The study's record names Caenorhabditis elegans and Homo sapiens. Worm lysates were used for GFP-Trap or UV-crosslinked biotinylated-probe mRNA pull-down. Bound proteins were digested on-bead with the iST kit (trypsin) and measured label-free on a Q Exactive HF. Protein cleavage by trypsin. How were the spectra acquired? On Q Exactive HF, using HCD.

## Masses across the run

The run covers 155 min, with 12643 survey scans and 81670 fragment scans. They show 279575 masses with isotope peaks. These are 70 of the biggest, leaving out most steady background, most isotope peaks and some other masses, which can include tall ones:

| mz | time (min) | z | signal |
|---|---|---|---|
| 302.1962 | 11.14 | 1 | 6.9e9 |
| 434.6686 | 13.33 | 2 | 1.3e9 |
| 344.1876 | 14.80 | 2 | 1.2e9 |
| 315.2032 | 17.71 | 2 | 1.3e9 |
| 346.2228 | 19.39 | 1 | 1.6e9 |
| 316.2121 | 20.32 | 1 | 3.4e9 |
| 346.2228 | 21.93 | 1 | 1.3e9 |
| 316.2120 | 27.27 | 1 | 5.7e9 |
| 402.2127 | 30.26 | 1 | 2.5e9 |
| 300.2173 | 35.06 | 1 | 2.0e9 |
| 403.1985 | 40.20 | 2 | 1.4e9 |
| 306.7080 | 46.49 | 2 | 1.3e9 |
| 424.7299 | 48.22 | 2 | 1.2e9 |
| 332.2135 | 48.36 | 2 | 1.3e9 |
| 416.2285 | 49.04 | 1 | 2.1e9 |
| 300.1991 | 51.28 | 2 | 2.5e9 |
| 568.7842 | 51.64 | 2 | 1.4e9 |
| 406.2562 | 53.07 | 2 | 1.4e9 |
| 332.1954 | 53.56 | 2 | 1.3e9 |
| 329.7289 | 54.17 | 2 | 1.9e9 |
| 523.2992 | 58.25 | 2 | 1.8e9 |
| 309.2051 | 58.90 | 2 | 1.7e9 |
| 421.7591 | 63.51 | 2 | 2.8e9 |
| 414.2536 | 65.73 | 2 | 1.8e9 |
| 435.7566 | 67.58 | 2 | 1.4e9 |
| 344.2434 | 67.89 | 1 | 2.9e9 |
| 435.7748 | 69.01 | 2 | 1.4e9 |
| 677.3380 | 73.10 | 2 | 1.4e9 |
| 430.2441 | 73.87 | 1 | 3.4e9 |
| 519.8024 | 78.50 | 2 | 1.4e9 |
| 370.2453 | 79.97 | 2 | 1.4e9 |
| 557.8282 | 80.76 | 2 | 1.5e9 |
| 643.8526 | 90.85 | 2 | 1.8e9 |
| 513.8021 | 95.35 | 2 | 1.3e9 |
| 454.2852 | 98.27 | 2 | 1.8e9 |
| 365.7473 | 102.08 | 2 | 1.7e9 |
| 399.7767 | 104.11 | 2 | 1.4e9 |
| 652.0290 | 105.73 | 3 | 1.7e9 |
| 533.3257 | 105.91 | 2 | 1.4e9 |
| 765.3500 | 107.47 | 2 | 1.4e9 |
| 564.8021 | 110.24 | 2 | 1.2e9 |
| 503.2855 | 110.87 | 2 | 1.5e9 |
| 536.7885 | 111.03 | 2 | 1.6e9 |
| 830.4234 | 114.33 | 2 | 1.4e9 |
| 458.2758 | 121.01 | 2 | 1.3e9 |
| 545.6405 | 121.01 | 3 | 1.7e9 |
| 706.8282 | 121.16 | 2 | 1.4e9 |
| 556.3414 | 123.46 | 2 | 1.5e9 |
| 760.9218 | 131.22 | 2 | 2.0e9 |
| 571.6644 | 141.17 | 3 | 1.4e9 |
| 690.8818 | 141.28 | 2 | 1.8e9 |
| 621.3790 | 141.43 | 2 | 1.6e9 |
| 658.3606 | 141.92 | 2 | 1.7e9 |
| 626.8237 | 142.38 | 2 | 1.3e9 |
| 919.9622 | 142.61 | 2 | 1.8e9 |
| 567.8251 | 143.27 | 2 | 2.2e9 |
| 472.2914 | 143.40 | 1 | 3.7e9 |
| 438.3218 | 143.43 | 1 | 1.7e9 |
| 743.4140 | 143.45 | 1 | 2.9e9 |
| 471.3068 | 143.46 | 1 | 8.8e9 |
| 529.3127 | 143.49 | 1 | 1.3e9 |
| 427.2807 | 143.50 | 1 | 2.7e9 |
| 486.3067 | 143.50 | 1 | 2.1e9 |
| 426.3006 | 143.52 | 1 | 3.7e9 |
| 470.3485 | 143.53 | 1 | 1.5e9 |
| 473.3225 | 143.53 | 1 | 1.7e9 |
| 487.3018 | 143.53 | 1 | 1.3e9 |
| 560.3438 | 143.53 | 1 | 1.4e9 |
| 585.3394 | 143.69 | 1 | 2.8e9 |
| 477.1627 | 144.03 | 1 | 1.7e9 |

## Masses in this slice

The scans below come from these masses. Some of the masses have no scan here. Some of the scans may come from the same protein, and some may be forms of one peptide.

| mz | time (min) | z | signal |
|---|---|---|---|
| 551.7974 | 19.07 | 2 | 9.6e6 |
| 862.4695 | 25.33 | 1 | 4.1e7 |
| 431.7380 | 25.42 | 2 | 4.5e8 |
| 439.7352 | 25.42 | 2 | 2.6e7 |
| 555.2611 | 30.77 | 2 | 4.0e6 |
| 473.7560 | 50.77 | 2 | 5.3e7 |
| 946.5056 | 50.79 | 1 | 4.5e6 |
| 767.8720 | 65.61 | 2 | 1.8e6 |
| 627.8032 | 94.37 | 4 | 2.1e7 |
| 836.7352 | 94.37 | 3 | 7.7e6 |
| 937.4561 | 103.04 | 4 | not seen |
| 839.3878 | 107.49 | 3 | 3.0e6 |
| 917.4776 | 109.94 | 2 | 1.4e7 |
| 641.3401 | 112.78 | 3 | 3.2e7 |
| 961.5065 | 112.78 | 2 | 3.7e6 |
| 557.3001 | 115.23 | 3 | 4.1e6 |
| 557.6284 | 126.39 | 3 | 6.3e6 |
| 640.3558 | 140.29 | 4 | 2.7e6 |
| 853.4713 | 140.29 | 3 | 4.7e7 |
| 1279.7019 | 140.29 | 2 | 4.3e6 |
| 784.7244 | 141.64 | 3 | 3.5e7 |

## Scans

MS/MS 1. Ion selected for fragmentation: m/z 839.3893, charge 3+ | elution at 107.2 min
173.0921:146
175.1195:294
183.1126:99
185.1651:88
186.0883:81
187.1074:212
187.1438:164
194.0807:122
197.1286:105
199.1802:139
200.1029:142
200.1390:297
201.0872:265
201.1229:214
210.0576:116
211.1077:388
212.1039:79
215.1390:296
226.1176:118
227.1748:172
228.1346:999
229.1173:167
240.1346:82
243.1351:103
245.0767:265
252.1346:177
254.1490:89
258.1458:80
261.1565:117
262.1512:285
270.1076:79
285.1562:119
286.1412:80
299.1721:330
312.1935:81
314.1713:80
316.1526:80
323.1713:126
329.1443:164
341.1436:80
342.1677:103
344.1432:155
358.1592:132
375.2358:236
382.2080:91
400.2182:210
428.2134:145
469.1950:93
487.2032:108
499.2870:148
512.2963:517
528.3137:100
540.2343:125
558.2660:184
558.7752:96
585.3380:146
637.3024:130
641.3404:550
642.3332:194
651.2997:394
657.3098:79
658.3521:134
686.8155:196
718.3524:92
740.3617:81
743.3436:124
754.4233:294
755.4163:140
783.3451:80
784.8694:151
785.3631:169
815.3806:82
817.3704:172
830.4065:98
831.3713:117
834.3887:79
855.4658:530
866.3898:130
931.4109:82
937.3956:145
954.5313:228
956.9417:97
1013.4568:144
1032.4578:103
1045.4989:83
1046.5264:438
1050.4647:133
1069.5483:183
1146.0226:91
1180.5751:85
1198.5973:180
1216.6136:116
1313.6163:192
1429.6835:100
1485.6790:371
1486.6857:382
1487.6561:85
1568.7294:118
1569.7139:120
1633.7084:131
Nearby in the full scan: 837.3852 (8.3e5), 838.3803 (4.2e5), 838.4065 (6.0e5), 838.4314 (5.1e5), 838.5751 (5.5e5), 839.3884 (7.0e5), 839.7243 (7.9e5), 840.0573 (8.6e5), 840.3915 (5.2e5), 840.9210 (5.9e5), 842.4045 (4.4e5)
Candidates, best first: {"VQAELDEVM(ox)GDDEDVTIEHLSR": 0.99}
Annotated peaks:
ion	m/z
b2	228.1346
y5	641.3404
y7	855.4658
y4	512.2963
b2-NH3	211.1077
y13 13C	1486.6857
y13	1485.6790
b3	299.1721
a2	200.1390
y6	754.4233
y1	175.1195
y2	262.1512
y3	375.2358
y8	954.5313
a4	400.2182
y11	1313.6163
y9	1069.5483
y10	1198.5973
b7	785.3631
int(QAE)	329.1443
int(DEV)	344.1432
b4	428.2134
b9-H2O	1013.4568
int(ELD)	358.1592
y15 2+	866.3898
y13 2+	743.3436
int(ELDE)	487.2032
y10-H2O	1180.5751
int(DVT)	316.1526
int(AEL)	314.1713
y11 2+	657.3098

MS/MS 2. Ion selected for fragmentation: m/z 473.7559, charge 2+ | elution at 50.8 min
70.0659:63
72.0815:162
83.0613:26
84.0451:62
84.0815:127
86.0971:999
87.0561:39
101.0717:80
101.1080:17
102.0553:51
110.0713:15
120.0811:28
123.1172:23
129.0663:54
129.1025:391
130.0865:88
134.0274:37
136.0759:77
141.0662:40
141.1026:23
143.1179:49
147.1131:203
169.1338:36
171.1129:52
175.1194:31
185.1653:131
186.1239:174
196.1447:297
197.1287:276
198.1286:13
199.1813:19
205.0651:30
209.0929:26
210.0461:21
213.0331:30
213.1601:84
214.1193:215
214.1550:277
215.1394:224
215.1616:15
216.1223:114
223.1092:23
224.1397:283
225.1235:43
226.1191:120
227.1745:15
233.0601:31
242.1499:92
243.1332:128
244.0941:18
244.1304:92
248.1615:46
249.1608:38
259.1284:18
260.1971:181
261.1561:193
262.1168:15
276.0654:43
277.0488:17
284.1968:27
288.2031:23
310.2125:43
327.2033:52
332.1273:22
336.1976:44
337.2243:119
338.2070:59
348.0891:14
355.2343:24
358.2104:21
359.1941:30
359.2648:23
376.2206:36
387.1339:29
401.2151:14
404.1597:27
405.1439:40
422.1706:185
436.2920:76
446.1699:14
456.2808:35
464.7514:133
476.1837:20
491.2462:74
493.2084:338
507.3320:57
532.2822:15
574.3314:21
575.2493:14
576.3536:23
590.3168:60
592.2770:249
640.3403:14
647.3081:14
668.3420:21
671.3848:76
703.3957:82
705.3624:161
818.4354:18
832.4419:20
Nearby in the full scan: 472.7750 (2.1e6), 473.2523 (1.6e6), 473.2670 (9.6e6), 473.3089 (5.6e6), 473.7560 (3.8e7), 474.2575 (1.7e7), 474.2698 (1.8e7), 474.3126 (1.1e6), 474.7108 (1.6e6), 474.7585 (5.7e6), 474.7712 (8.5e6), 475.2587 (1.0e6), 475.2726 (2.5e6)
Candidates, best first: {"QLIVAC(cam)N(deam)K": 0.99}
Annotated peaks:
ion	m/z
immonium L/I	86.0971
y1-H2O	129.1025
y4	493.2084
b2-H2O	224.1397
a2	214.1550
y5	592.2770
y1	147.1131
y3	422.1706
immonium V	72.0815
y6	705.3624
precursor-H2O 2+	464.7514
int(IV-CO)	185.1653
immonium K-NH3	84.0815
b3-H2O	337.2243
b2	242.1499
y2-H2O	244.1304
y1-NH3	130.0865
int(IV)	213.1601
a1	101.0717
b4-H2O	436.2920
immonium Q-NH3	84.0451
b3-NH3	338.2070
b5-H2O	507.3320
int(VA)	171.1129
int(VA-CO)	143.1179
b2-NH3	225.1235
int(C(cam)N(deam))	276.0654
y3-NH3	405.1439
y3-H2O	404.1597
int(IVA)	284.1968
b3	355.2343
b6-NH3	668.3420
y4-NH3	476.1837
int(LI-CO)	199.1813
immonium K	101.1080
int(LI)	227.1745
y5-NH3	575.2493
int(VAC(cam)N(deam))	446.1699
y7-NH3 2+	401.2151

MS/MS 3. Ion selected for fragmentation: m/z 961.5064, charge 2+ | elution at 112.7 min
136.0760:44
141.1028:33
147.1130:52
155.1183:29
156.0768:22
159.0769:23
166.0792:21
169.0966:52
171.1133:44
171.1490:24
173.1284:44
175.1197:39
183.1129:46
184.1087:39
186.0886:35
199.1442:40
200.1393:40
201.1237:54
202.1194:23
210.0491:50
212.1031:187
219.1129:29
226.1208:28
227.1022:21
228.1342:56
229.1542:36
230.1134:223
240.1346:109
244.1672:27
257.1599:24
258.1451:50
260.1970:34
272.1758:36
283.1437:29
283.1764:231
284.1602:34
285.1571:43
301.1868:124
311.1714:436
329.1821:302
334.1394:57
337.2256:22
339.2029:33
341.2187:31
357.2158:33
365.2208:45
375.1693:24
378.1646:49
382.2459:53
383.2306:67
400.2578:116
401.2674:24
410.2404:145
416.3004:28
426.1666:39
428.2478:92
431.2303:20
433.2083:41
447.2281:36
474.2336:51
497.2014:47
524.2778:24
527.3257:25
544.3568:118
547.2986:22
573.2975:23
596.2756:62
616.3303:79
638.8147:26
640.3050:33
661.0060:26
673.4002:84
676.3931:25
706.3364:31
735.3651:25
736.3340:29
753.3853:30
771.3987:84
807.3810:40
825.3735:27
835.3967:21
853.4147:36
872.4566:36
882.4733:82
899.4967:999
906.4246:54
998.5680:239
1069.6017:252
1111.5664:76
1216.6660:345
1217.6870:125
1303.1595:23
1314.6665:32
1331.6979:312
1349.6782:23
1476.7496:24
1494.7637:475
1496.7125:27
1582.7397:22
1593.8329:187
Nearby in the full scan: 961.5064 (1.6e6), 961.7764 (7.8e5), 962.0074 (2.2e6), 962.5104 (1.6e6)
Candidates, best first: {"AGTVVYDFAVPEEQRLK": 0.99}
Annotated peaks:
ion	m/z
y7	899.4967
y12	1494.7637
b4-H2O	311.1714
y10	1216.6660
y11	1331.6979
b4	329.1821
y9	1069.6017
y8	998.5680
b3	230.1134
b3-H2O	212.1031
y13	1593.8329
b5-H2O	410.2404
a4	301.1868
y4	544.3568
a5	400.2578
int(GTV-H2O)	240.1346
b5	428.2478
y5	673.4002
y7-NH3	882.4733
int(DFA)	334.1394
int(TV)	201.1237
y1	147.1130
int(GTV)	258.1451
int(VYD)	378.1646
int(YDFA)	497.2014
int(TV-H2O)	183.1129
int(TV-CO)	173.1284
immonium Y	136.0760
int(AV)	171.1133
int(DFAV)	433.2083
int(VV)	199.1442
int(YDF)	426.1666
b8	853.4147
y2	260.1970
int(PEEQR)	640.3050
int(GTVV)	357.2158
y11-NH3	1314.6665
b7	706.3364
int(PEEQRL)	753.3853
int(FA)	219.1129
y3	416.3004
y4-NH3	527.3257
int(VV-CO)	171.1490
y12-H2O	1476.7496
a3	202.1194
int(GT)	159.0769
b6-H2O	573.2975
int(PE)	227.1022
b8-H2O	835.3967

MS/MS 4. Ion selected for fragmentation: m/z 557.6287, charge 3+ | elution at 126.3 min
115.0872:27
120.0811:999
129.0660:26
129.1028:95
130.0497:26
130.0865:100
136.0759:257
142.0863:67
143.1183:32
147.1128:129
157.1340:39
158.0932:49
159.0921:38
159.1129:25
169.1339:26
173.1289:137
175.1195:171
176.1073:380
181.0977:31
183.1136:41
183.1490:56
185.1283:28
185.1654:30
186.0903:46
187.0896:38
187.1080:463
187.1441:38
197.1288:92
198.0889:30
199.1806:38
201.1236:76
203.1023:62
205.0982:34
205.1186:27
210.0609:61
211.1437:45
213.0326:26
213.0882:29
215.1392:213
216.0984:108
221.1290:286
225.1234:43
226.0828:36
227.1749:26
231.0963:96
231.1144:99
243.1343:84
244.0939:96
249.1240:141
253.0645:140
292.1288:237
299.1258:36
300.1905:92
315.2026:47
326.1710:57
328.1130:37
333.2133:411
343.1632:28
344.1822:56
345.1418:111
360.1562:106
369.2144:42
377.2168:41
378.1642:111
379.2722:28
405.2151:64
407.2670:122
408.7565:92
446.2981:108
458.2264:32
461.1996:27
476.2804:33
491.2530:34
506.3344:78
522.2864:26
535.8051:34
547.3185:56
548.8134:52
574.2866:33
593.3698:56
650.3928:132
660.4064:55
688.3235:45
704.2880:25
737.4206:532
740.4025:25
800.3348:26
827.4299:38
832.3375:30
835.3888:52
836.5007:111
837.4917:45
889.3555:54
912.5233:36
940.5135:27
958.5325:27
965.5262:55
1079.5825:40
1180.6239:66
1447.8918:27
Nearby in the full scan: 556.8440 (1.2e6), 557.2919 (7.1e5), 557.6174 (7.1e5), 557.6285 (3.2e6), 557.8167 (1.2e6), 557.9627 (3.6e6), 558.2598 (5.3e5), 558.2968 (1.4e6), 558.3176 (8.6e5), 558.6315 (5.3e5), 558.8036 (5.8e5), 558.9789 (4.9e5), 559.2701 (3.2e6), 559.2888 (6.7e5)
Candidates, best first: {"FTEITNEVSGFIK(cm)K": 0.75, "other": 0.25}
Annotated peaks:
ion	m/z
immonium F	120.0811
y6	737.4206
int(VS)	187.1080
y2	333.2133
a2	221.1290
int(SGF)	292.1288
y3-NH3 2+	215.1392
b2	249.1240
y5	650.3928
y1	147.1128
int(TNE)	345.1418
b3	378.1642
y7	836.5007
y3	446.2981
int(TN)	216.0984
b3-H2O	360.1562
y1-NH3	130.0865
b2-H2O	231.1144
int(NE)	244.0939
int(TE)	231.0963
y1-H2O	129.1028
int(IK(cm))	300.1905
int(EI)	243.1343
y10	1180.6239
int(SGFI)	405.2151
int(TE-CO)	203.1023
int(TEI-H2O)	326.1710
y4	593.3698
int(TEI)	344.1822
y8	965.5262
b7	835.3888
y2-H2O	315.2026
b6-H2O	688.3235
int(EI-H2O)	225.1234
y6 2+	369.2144
y9	1079.5825
int(NE-H2O)	226.0828
int(GF)	205.0982
b4	491.2530
b5-H2O	574.2866
int(EITN)	458.2264
int(TN-H2O)	198.0889
int(TE-H2O)	213.0882
int(NEV)	343.1632
int(VS-CO)	159.1129

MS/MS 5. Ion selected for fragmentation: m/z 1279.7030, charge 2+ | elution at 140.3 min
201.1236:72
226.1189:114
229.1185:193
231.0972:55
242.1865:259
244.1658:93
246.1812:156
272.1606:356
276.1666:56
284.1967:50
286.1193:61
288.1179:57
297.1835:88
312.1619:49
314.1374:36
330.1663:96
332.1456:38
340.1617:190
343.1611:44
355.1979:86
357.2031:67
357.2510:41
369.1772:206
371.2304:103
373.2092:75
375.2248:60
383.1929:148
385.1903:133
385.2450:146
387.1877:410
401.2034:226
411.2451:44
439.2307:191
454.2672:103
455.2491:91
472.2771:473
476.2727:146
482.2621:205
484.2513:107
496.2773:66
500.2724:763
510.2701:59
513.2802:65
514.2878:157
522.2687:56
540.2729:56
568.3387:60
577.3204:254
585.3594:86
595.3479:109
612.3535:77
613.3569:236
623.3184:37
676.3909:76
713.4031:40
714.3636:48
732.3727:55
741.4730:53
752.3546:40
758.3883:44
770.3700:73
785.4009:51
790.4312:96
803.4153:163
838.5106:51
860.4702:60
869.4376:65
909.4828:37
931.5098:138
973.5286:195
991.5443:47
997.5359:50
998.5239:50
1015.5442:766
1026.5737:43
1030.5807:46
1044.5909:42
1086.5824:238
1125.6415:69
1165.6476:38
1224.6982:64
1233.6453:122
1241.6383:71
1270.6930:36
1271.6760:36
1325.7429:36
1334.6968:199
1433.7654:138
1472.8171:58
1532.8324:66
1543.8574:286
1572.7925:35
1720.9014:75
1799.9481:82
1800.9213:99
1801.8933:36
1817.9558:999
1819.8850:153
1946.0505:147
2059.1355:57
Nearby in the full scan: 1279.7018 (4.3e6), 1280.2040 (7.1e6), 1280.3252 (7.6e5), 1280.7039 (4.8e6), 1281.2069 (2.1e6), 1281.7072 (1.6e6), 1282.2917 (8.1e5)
Candidates, best first: {"VETGIIKPGMVVTFAPQNVTTEVK": 0.99}
Annotated peaks:
ion	m/z
y17	1817.9558
y9	1015.5442
b5	500.2724
a5	472.2771
b4	387.1877
int(TGI)	272.1606
b15	1543.8574
int(IK)	242.1865
y5	577.3204
y10	1086.5824
b6	613.3569
int(ETGI)	401.2034
b4-H2O	369.1772
b5-H2O	482.2621
y12	1334.6968
y18 2+	973.5286
b2	229.1185
int(PQNV)	439.2307
int(PQN)	340.1617
y2	246.1812
y18	1946.0505
int(TGII)	385.2450
y4	476.2727
y13	1433.7654
int(PGMV)	385.1903
y11	1233.6453
int(PQ)	226.1189
b6-H2O	595.3479
y17-NH3	1800.9213
y7	790.4312
b3	330.1663
a6	585.3594
y17-H2O	1799.9481
y6	676.3909
y16	1720.9014
a2	201.1236
b11	1125.6415
y14	1532.8324
b12	1224.6982
y3	375.2248
b14	1472.8171
int(ETG)	288.1179
y19	2059.1355
int(ET)	231.0972
b8	838.5106
y9-NH3	998.5239
int(GII)	284.1967
y9-H2O	997.5359
b19 2+	991.5443
b10	1026.5737
y22 2+	1165.6476
int(TTE)	332.1456
y17 2+	909.4828
precursor-H2O 2+	1270.6930
int(TTE-H2O)	314.1374
b13	1325.7429

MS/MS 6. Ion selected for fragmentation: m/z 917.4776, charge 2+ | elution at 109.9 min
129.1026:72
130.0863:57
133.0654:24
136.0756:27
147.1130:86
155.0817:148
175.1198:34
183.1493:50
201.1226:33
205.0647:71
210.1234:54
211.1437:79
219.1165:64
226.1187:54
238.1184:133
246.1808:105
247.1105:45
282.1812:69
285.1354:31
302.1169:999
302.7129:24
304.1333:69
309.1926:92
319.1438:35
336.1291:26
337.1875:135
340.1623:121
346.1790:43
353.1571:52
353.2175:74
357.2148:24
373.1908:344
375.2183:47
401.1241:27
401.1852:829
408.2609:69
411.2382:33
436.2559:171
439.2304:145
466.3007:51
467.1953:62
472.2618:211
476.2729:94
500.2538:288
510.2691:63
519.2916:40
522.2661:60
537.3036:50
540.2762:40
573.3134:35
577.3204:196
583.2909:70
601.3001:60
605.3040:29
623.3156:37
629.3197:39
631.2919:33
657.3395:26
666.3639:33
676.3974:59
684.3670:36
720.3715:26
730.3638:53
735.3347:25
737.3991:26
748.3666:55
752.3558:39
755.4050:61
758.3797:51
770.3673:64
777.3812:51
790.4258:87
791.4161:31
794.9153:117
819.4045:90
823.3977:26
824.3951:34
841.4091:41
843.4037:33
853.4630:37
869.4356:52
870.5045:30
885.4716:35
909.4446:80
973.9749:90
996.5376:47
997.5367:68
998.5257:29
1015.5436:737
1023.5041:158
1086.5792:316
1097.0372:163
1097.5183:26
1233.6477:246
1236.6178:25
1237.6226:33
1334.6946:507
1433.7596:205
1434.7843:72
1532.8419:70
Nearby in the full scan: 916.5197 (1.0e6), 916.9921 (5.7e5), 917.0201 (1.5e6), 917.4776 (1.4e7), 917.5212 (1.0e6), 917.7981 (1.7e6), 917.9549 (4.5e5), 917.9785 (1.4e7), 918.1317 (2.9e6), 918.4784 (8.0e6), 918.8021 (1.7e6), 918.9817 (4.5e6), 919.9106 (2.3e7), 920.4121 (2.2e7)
Compared with scan 5, this peptide measures about 724.45 Da lighter. The peaks in common include that scan's y5, y7, y9, y10, y11, y12, y13 and y14. Shifted by that mass: scan 5's b10 to 302.1169 (b3 here), b11 to 401.1852 (b4 here), b12 to 500.2538 (b5 here), b13 to 601.3001 (b6 here), b14 to 748.3666 (b7 here).
Candidates, best first: {"PGM(ox)VVTFAPQNVTTEVK": 0.85, "P(ox)GMVVTFAPQNVTTEVK": 0.10}
Same sequence; the site is what is uncertain.
Annotated peaks for the leading candidate:
ion	m/z
b3	302.1169
b4	401.1852
y9	1015.5436
y12	1334.6946
a4	373.1908
y10	1086.5792
b5	500.2538
y11	1233.6477
a5	472.2618
y13	1433.7596
y5	577.3204
b5-CH4SO	436.2559
b2	155.0817
int(PQNV)	439.2304
b4-CH4SO	337.1875
b3-CH4SO	238.1184
int(PQN)	340.1623
y2	246.1808
y4	476.2729
b8	819.4045
y7	790.4258
y1	147.1130
y1-H2O	129.1026
int(GM(ox))	205.0647
y14	1532.8419
b6-H2O	583.2909
int(GM(ox)V)	304.1333
y9-H2O	997.5367
int(M(ox)V-CO)	219.1165
b8-CH4SO	755.4050
b6	601.3001
y1-NH3	130.0863
b7	748.3666
int(PQ)	226.1187
b7-H2O	730.3638
b6-CH4SO	537.3036
y3	375.2183
int(M(ox)V)	247.1105
int(M(ox)VV)	346.1790
int(PQNVT)	540.2762
b7-CH4SO	684.3670
precursor-CH4SO 2+	885.4716
int(VT)	201.1226
a8	791.4161
y9-NH3	998.5257
a7	720.3715
y3-H2O	357.2148

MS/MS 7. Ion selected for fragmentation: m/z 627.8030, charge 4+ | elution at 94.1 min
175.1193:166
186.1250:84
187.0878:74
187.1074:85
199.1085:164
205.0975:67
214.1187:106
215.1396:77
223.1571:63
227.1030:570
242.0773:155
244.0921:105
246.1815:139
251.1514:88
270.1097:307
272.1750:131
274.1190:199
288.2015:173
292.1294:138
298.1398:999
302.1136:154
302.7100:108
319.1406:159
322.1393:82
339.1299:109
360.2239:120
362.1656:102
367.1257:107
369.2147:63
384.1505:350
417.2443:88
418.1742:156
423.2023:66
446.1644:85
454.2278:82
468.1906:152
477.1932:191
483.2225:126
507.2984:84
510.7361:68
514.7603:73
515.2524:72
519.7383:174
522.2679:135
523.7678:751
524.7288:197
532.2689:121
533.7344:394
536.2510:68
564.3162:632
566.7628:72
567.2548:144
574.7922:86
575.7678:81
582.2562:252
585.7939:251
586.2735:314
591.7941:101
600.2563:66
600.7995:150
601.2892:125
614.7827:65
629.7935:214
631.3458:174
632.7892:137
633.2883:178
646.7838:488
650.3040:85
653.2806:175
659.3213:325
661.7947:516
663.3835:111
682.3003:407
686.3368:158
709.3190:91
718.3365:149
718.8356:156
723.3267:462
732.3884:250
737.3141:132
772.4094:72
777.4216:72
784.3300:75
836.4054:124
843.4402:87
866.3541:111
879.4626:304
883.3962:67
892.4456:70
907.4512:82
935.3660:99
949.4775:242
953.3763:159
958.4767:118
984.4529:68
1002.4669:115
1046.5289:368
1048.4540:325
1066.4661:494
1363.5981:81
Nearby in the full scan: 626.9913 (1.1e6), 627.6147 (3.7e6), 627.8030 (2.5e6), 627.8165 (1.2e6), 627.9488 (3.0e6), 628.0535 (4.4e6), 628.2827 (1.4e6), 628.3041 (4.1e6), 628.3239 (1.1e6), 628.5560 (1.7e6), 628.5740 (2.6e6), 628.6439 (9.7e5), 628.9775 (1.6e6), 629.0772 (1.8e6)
Candidates, best first: {"SVEM(ox)HHESLPEAVPGDNVGFNVK": 0.99}
Annotated peaks:
ion	m/z
b3-H2O	298.1398
y10 2+	523.7678
y5	564.3162
int(PE)	227.1030
b9	1066.4661
b11 2+	646.7838
b12 2+	682.3003
b9 2+	533.7344
y10	1046.5289
int(PGDN)	384.1505
b9-H2O	1048.4540
int(PGD)	270.1097
b10 2+	582.2562
y9	949.4775
b9-H2O 2+	524.7288
b8 2+	477.1932
int(PE-CO)	199.1085
int(GFN)	319.1406
b8	953.3763
b8-H2O 2+	468.1906
y2	246.1815
b6	737.3141
int(PGDNV)	483.2225
y3	360.2239
b9-CH4SO	1002.4669
y6	663.3835
b7	866.3541
int(NV)	214.1187
b8-H2O	935.3660
b2	187.1074
y4	507.2984
int(NV-CO)	186.1250
b12	1363.5981
y10-H2O 2+	514.7603
y10-NH3 2+	515.2524
y7	777.4216
y8	892.4456
b5-CH4SO	536.2510
int(GF)	205.0975

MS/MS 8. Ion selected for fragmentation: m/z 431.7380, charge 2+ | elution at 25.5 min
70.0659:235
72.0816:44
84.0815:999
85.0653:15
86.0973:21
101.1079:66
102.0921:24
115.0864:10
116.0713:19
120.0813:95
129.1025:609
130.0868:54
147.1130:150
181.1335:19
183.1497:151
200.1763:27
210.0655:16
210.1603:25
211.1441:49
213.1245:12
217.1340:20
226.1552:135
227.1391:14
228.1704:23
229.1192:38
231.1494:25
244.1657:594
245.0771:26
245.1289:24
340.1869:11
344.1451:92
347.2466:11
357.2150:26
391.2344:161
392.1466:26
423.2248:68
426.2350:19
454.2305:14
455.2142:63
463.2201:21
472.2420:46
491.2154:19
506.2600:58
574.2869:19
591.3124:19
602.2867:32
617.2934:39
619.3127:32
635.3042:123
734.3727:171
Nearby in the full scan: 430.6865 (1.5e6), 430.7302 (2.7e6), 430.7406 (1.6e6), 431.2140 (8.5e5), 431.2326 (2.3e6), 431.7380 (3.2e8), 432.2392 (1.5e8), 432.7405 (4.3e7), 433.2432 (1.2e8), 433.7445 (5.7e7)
Candidates, best first: {"KVEDFPK": 0.99}
Annotated peaks:
ion	m/z
immonium K-NH3	84.0815
y1-H2O	129.1025
y2	244.1657
immonium P	70.0659
y6	734.3727
y3	391.2344
y1	147.1130
y2-H2O	226.1552
y5	635.3042
immonium F	120.0813
int(VED)	344.1451
precursor-NH3 2+	423.2248
a1	101.1079
b4-NH3	455.2142
y4	506.2600
y1-NH3	130.0868
b2-NH3	211.1441
b4	472.2420
immonium V	72.0816
y5-H2O	617.2934
int(VE)	229.1192
b5	619.3127
b5-NH3	602.2867
a2	200.1763
int(EDF)	392.1466
b3	357.2150
int(ED)	245.0771
b2-H2O	210.1603
int(FP)	245.1289
b2	228.1704
int(FP-CO)	217.1340
int(VEDF)	491.2154
a5	591.3124
y2-NH3	227.1391
b4-H2O	454.2305
b3-NH3	340.1869

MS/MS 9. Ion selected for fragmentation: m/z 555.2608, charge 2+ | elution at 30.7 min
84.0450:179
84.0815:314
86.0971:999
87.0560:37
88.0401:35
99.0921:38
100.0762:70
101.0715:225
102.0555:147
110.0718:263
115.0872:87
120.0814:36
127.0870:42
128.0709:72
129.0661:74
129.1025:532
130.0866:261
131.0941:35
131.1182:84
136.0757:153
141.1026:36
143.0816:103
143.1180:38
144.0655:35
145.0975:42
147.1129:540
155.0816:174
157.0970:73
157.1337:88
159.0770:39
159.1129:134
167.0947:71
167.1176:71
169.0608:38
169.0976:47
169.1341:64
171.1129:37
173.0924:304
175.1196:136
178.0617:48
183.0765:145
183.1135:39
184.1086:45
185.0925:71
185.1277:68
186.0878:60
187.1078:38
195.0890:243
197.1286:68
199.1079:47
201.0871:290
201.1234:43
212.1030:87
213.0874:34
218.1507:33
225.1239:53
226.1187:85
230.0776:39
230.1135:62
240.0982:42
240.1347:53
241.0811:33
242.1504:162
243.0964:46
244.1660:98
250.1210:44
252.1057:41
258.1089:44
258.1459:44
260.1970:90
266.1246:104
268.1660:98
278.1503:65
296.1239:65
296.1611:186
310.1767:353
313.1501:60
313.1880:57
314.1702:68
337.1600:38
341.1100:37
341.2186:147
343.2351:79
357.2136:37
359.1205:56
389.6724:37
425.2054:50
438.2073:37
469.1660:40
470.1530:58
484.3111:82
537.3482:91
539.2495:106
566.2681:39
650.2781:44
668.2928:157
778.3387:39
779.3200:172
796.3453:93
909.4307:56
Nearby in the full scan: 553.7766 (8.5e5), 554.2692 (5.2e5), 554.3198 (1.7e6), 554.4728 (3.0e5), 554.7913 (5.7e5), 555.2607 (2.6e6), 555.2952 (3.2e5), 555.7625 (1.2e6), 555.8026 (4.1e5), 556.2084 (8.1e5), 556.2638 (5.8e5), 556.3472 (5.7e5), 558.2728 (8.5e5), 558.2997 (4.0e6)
Candidates, best first: {"EALQENDYK": 0.99}
Annotated peaks:
ion	m/z
immonium L/I	86.0971
y1	147.1129
y1-H2O	129.1025
y2	310.1767
immonium K-NH3	84.0815
a2	173.0924
b2	201.0871
y1-NH3	130.0866
immonium Q	101.0715
b3-H2O	296.1611
immonium E-H2O	84.0450
y6-NH3	779.3200
y5	668.2928
immonium Y	136.0757
a1	102.0555
b2-H2O	183.0765
y4	539.2495
y6	796.3453
b3	314.1702
int(ALQ)	313.1880
y7	909.4307
int(END)	359.1205
y3	425.2054
y5-H2O	650.2781
y6-H2O	778.3387
immonium N	87.0560
y6-H2O 2+	389.6724
int(END-H2O)	341.1100
immonium D	88.0401

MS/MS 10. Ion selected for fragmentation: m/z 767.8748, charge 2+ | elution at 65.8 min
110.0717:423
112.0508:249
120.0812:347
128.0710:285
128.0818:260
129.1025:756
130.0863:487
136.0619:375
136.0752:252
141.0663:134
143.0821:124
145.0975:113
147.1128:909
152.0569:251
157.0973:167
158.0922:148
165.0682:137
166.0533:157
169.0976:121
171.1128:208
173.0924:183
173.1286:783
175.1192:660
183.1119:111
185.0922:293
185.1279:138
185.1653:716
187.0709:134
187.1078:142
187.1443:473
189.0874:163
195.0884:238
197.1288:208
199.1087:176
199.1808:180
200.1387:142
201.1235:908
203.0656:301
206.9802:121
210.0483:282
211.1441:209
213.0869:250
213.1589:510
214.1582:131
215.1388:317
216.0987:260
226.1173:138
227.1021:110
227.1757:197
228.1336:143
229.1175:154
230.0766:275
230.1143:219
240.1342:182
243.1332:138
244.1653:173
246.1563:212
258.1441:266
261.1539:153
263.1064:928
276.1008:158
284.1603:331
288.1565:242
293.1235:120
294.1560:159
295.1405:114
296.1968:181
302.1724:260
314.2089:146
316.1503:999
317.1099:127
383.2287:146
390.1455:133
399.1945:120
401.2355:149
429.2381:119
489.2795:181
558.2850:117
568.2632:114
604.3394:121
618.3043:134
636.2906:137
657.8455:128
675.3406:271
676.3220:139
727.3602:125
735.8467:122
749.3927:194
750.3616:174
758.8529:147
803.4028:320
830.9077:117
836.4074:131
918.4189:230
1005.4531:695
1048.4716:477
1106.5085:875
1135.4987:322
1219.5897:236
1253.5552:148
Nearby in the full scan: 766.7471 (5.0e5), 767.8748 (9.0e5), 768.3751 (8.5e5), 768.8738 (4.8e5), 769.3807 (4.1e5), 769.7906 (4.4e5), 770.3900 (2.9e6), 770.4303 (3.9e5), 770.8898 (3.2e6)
Candidates, best first: {"SDLLTSDQGESAGVR": 0.99}
Annotated peaks:
ion	m/z
b3	316.1503
y11	1106.5085
y10	1005.4531
y1	175.1192
int(LTS-H2O)	284.1603
y8	803.4028
b2	203.0656
y7	675.3406
int(SAG)	216.0987
int(LTS)	302.1724
a3	288.1565
y12	1219.5897
y9	918.4189
y5	489.2795
y1-NH3	158.0922
precursor-H2O 2+	758.8529
int(AGV)	228.1336
y13-H2O 2+	657.8455
b4	429.2381

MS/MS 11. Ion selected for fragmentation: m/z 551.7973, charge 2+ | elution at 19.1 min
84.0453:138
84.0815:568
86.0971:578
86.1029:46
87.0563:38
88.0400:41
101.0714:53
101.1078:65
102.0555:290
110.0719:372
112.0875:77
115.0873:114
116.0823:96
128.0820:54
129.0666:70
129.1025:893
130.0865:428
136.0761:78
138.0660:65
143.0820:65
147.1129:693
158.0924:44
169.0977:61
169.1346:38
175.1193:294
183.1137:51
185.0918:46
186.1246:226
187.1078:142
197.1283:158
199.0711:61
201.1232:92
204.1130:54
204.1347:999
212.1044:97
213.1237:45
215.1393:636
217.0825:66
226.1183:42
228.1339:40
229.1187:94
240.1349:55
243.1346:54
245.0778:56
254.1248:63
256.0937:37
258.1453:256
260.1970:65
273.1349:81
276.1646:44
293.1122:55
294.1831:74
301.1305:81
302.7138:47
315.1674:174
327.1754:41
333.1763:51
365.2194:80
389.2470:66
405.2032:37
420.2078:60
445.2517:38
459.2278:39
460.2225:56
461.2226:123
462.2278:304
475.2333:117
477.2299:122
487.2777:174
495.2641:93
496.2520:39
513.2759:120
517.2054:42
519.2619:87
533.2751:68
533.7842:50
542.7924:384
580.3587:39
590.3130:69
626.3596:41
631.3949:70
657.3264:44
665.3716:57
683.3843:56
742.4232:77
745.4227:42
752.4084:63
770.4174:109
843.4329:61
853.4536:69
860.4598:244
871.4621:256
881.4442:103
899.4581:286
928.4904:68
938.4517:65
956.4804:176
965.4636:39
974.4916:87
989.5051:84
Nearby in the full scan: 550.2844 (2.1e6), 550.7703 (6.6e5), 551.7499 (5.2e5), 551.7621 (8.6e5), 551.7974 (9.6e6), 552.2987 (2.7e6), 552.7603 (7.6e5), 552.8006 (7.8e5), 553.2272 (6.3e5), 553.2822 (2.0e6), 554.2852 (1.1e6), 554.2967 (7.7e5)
Candidates, best first: {"EINRLGSEGK": 0.99}
Annotated peaks:
ion	m/z
y2	204.1347
y1-H2O	129.1025
y1	147.1129
a2	215.1393
immonium L/I	86.0971
immonium K-NH3	84.0815
y1-NH3	130.0865
precursor-H2O 2+	542.7924
a1	102.0555
b8	899.4581
int(LGS)	258.1453
a8	871.4621
y8	860.4598
y2-H2O	186.1246
b9	956.4804
y3-H2O	315.1674
y9 2+	487.2777
y2-NH3	187.1078
immonium E-H2O	84.0453
y5	477.2299
b4	513.2759
b7	770.4174
b8-H2O	881.4442
b4-H2O	495.2641
immonium R-NH3	112.0875
a7	742.4232
y6	590.3130
a9	928.4904
int(SE)	217.0825
immonium K	101.1078
b7-H2O	752.4084
y8-NH3	843.4329
int(SE-H2O)	199.0711
y4	420.2078
b6-H2O	665.3716
b6	683.3843
int(LGS-H2O)	240.1349
b2	243.1346
y3	333.1763
b5	626.3596
int(IN)	228.1339
b4-NH3	496.2520
immonium N	87.0563

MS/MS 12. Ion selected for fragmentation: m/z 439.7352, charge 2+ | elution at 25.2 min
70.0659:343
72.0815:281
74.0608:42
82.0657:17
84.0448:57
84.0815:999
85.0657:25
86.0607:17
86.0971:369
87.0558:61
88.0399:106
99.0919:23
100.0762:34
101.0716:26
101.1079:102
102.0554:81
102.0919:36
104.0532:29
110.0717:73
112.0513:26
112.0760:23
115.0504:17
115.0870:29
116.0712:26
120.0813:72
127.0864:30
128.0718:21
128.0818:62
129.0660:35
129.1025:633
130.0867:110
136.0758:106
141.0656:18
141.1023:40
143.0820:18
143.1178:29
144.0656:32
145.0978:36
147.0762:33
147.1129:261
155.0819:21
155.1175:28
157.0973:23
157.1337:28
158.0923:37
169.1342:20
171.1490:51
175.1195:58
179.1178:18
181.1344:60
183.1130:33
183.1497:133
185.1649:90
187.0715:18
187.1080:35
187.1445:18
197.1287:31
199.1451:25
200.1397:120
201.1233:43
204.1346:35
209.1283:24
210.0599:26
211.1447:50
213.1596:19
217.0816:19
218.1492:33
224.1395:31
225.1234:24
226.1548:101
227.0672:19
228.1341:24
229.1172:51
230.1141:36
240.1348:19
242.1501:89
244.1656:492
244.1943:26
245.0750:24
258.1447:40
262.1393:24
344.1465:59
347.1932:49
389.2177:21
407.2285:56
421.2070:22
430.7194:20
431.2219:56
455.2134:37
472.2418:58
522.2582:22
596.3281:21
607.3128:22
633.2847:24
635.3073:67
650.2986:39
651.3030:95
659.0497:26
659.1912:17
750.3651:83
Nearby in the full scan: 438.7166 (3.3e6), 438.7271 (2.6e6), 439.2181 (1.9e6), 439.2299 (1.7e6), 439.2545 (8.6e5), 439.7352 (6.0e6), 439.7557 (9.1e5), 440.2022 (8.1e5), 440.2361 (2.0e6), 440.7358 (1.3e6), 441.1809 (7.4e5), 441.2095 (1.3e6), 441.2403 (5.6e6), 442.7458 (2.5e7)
Candidates, best first: unidentified

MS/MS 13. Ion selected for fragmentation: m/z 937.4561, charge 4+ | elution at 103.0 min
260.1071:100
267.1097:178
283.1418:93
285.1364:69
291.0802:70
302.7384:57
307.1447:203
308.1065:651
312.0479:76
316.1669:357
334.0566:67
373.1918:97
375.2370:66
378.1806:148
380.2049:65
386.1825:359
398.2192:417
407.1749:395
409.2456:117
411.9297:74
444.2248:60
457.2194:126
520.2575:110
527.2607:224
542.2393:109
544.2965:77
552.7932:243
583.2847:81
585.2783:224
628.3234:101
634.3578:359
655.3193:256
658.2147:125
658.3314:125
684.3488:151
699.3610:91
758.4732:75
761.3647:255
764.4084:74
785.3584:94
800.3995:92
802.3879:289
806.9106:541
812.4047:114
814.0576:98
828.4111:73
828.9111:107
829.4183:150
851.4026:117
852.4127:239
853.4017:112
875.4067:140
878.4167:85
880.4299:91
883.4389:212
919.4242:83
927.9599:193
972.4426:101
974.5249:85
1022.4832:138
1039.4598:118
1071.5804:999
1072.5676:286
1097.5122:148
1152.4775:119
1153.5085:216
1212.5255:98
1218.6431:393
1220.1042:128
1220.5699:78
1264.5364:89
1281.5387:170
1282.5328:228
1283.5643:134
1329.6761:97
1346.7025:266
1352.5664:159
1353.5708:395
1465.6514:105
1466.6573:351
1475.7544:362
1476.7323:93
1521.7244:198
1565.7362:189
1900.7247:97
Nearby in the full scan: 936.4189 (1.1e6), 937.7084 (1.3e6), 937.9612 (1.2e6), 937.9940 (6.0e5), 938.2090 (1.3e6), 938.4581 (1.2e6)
Candidates, best first: {"TFHAQVIIM(ox)NHPGQISNGYTPVLDC(cam)HTAHIAC(cam)K": 0.90}
Annotated peaks:
ion	m/z
b3	386.1825
y13 2+	761.3647
b5	585.2783
y2	307.1447
y13	1521.7244
b6	684.3488
y9	1097.5122
y3	378.1806
y18 2+	1022.4832
y22 2+	1220.1042
b4	457.2194
y5	628.3234
y10	1212.5255
y7	800.3995
y6	699.3610

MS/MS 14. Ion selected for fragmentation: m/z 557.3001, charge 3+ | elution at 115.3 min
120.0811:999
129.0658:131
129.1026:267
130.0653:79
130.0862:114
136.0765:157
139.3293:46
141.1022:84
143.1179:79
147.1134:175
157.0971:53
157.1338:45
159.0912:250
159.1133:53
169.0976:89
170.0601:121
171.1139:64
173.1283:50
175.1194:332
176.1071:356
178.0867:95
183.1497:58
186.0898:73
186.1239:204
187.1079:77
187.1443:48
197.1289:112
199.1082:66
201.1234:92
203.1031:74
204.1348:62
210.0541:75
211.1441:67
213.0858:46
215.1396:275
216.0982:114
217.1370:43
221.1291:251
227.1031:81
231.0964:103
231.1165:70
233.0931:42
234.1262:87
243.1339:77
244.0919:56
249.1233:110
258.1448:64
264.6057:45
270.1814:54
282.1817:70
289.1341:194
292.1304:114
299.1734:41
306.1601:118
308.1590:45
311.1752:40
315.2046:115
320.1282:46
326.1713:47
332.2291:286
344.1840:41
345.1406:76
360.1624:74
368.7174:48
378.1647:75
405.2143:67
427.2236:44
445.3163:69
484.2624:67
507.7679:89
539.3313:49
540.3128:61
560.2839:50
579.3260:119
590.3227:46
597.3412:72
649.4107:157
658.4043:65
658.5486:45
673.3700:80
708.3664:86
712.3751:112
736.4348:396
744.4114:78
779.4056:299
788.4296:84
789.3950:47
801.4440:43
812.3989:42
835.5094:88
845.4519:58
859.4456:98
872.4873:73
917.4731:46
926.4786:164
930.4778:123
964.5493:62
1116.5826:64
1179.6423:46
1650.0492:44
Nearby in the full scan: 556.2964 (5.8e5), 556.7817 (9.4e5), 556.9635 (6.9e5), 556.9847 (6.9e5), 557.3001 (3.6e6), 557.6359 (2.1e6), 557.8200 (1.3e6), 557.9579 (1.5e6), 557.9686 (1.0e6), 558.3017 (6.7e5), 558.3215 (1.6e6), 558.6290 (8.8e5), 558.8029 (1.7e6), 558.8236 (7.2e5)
Candidates, best first: {"FTEITNEVSGFIK(cam)K": 0.75, "other": 0.25}
Annotated peaks:
ion	m/z
immonium F	120.0811
y6	736.4348
y2	332.2291
y1-H2O	129.1026
a2	221.1291
y1	147.1134
y5	649.4107
y2-NH3	315.2046
y1-NH3	130.0862
int(SGF)	292.1304
b2	249.1233
y7	835.5094
int(TNE)	345.1406
b3	378.1647
b3-H2O	360.1624
b2-H2O	231.1165
y3	445.3163
int(SGFI)	405.2143
y8	964.5493
y6 2+	368.7174
int(TEI-H2O)	326.1713
y10	1179.6423
y10 2+	590.3227
int(TEI)	344.1840

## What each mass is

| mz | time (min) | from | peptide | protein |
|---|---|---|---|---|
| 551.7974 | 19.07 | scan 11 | EINRLGSEGK | lpd-9 |
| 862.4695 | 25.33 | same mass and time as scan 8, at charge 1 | KVEDFPK | eef-1A.1 |
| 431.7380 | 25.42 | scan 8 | KVEDFPK | eef-1A.1 |
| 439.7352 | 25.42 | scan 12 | unknown | - |
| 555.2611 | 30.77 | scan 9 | EALQENDYK | cyp-31a3 |
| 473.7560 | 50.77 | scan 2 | QLIVAC(cam)N(deam)K | eef-1A.1 |
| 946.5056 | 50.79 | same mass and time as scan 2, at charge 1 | QLIVAC(cam)N(deam)K | eef-1A.1 |
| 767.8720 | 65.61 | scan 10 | SDLLTSDQGESAGVR | rbd-1 |
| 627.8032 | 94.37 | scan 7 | SVEM(ox)HHESLPEAVPGDNVGFNVK | eef-1A.1 |
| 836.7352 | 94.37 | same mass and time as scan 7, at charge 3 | SVEM(ox)HHESLPEAVPGDNVGFNVK | eef-1A.1 |
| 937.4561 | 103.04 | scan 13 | TFHAQVIIM(ox)NHPGQISNGYTPVLDC(cam)HTAHIAC(cam)K | eef-1A.1 |
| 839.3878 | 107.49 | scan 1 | VQAELDEVM(ox)GDDEDVTIEHLSR | cyp-31a3 |
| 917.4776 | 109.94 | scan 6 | PGM(ox)VVTFAPQNVTTEVK (site uncertain) | eef-1A.1 |
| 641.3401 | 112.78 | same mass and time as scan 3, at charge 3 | AGTVVYDFAVPEEQRLK | lpd-9 |
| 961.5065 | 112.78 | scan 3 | AGTVVYDFAVPEEQRLK | lpd-9 |
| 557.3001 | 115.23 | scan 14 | FTEITNEVSGFIK(cam)K (uncertain) | eef-1A.1, if the peptide is right |
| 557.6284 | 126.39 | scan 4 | FTEITNEVSGFIK(cm)K (uncertain) | eef-1A.1, if the peptide is right |
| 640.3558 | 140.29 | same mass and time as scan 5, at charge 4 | VETGIIKPGMVVTFAPQNVTTEVK | eef-1A.1 |
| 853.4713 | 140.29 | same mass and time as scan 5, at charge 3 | VETGIIKPGMVVTFAPQNVTTEVK | eef-1A.1 |
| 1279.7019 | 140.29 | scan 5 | VETGIIKPGMVVTFAPQNVTTEVK | eef-1A.1 |
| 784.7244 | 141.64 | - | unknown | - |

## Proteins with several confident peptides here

- Scans 1 and 9: 2 peptides of CYtochrome P450 family (cyp-31a3, Q9N574). These scans cover residues 256-264 and 325-346 of its 495 residues.
- Scans 2, 5, 6, 7, 8 and 13: 6 peptides of Elongation factor 1-alpha (eef-1A.1, P53013). These scans cover residues 147-154, 267-313, 339-371 and 386-392 of its 463 residues. Scans 4 and 14 may belong here too.
- Scans 3 and 11: 2 peptides of LiPid Depleted (lpd-9, Q22641). These scans cover residues 32-41 and 99-115 of its 131 residues.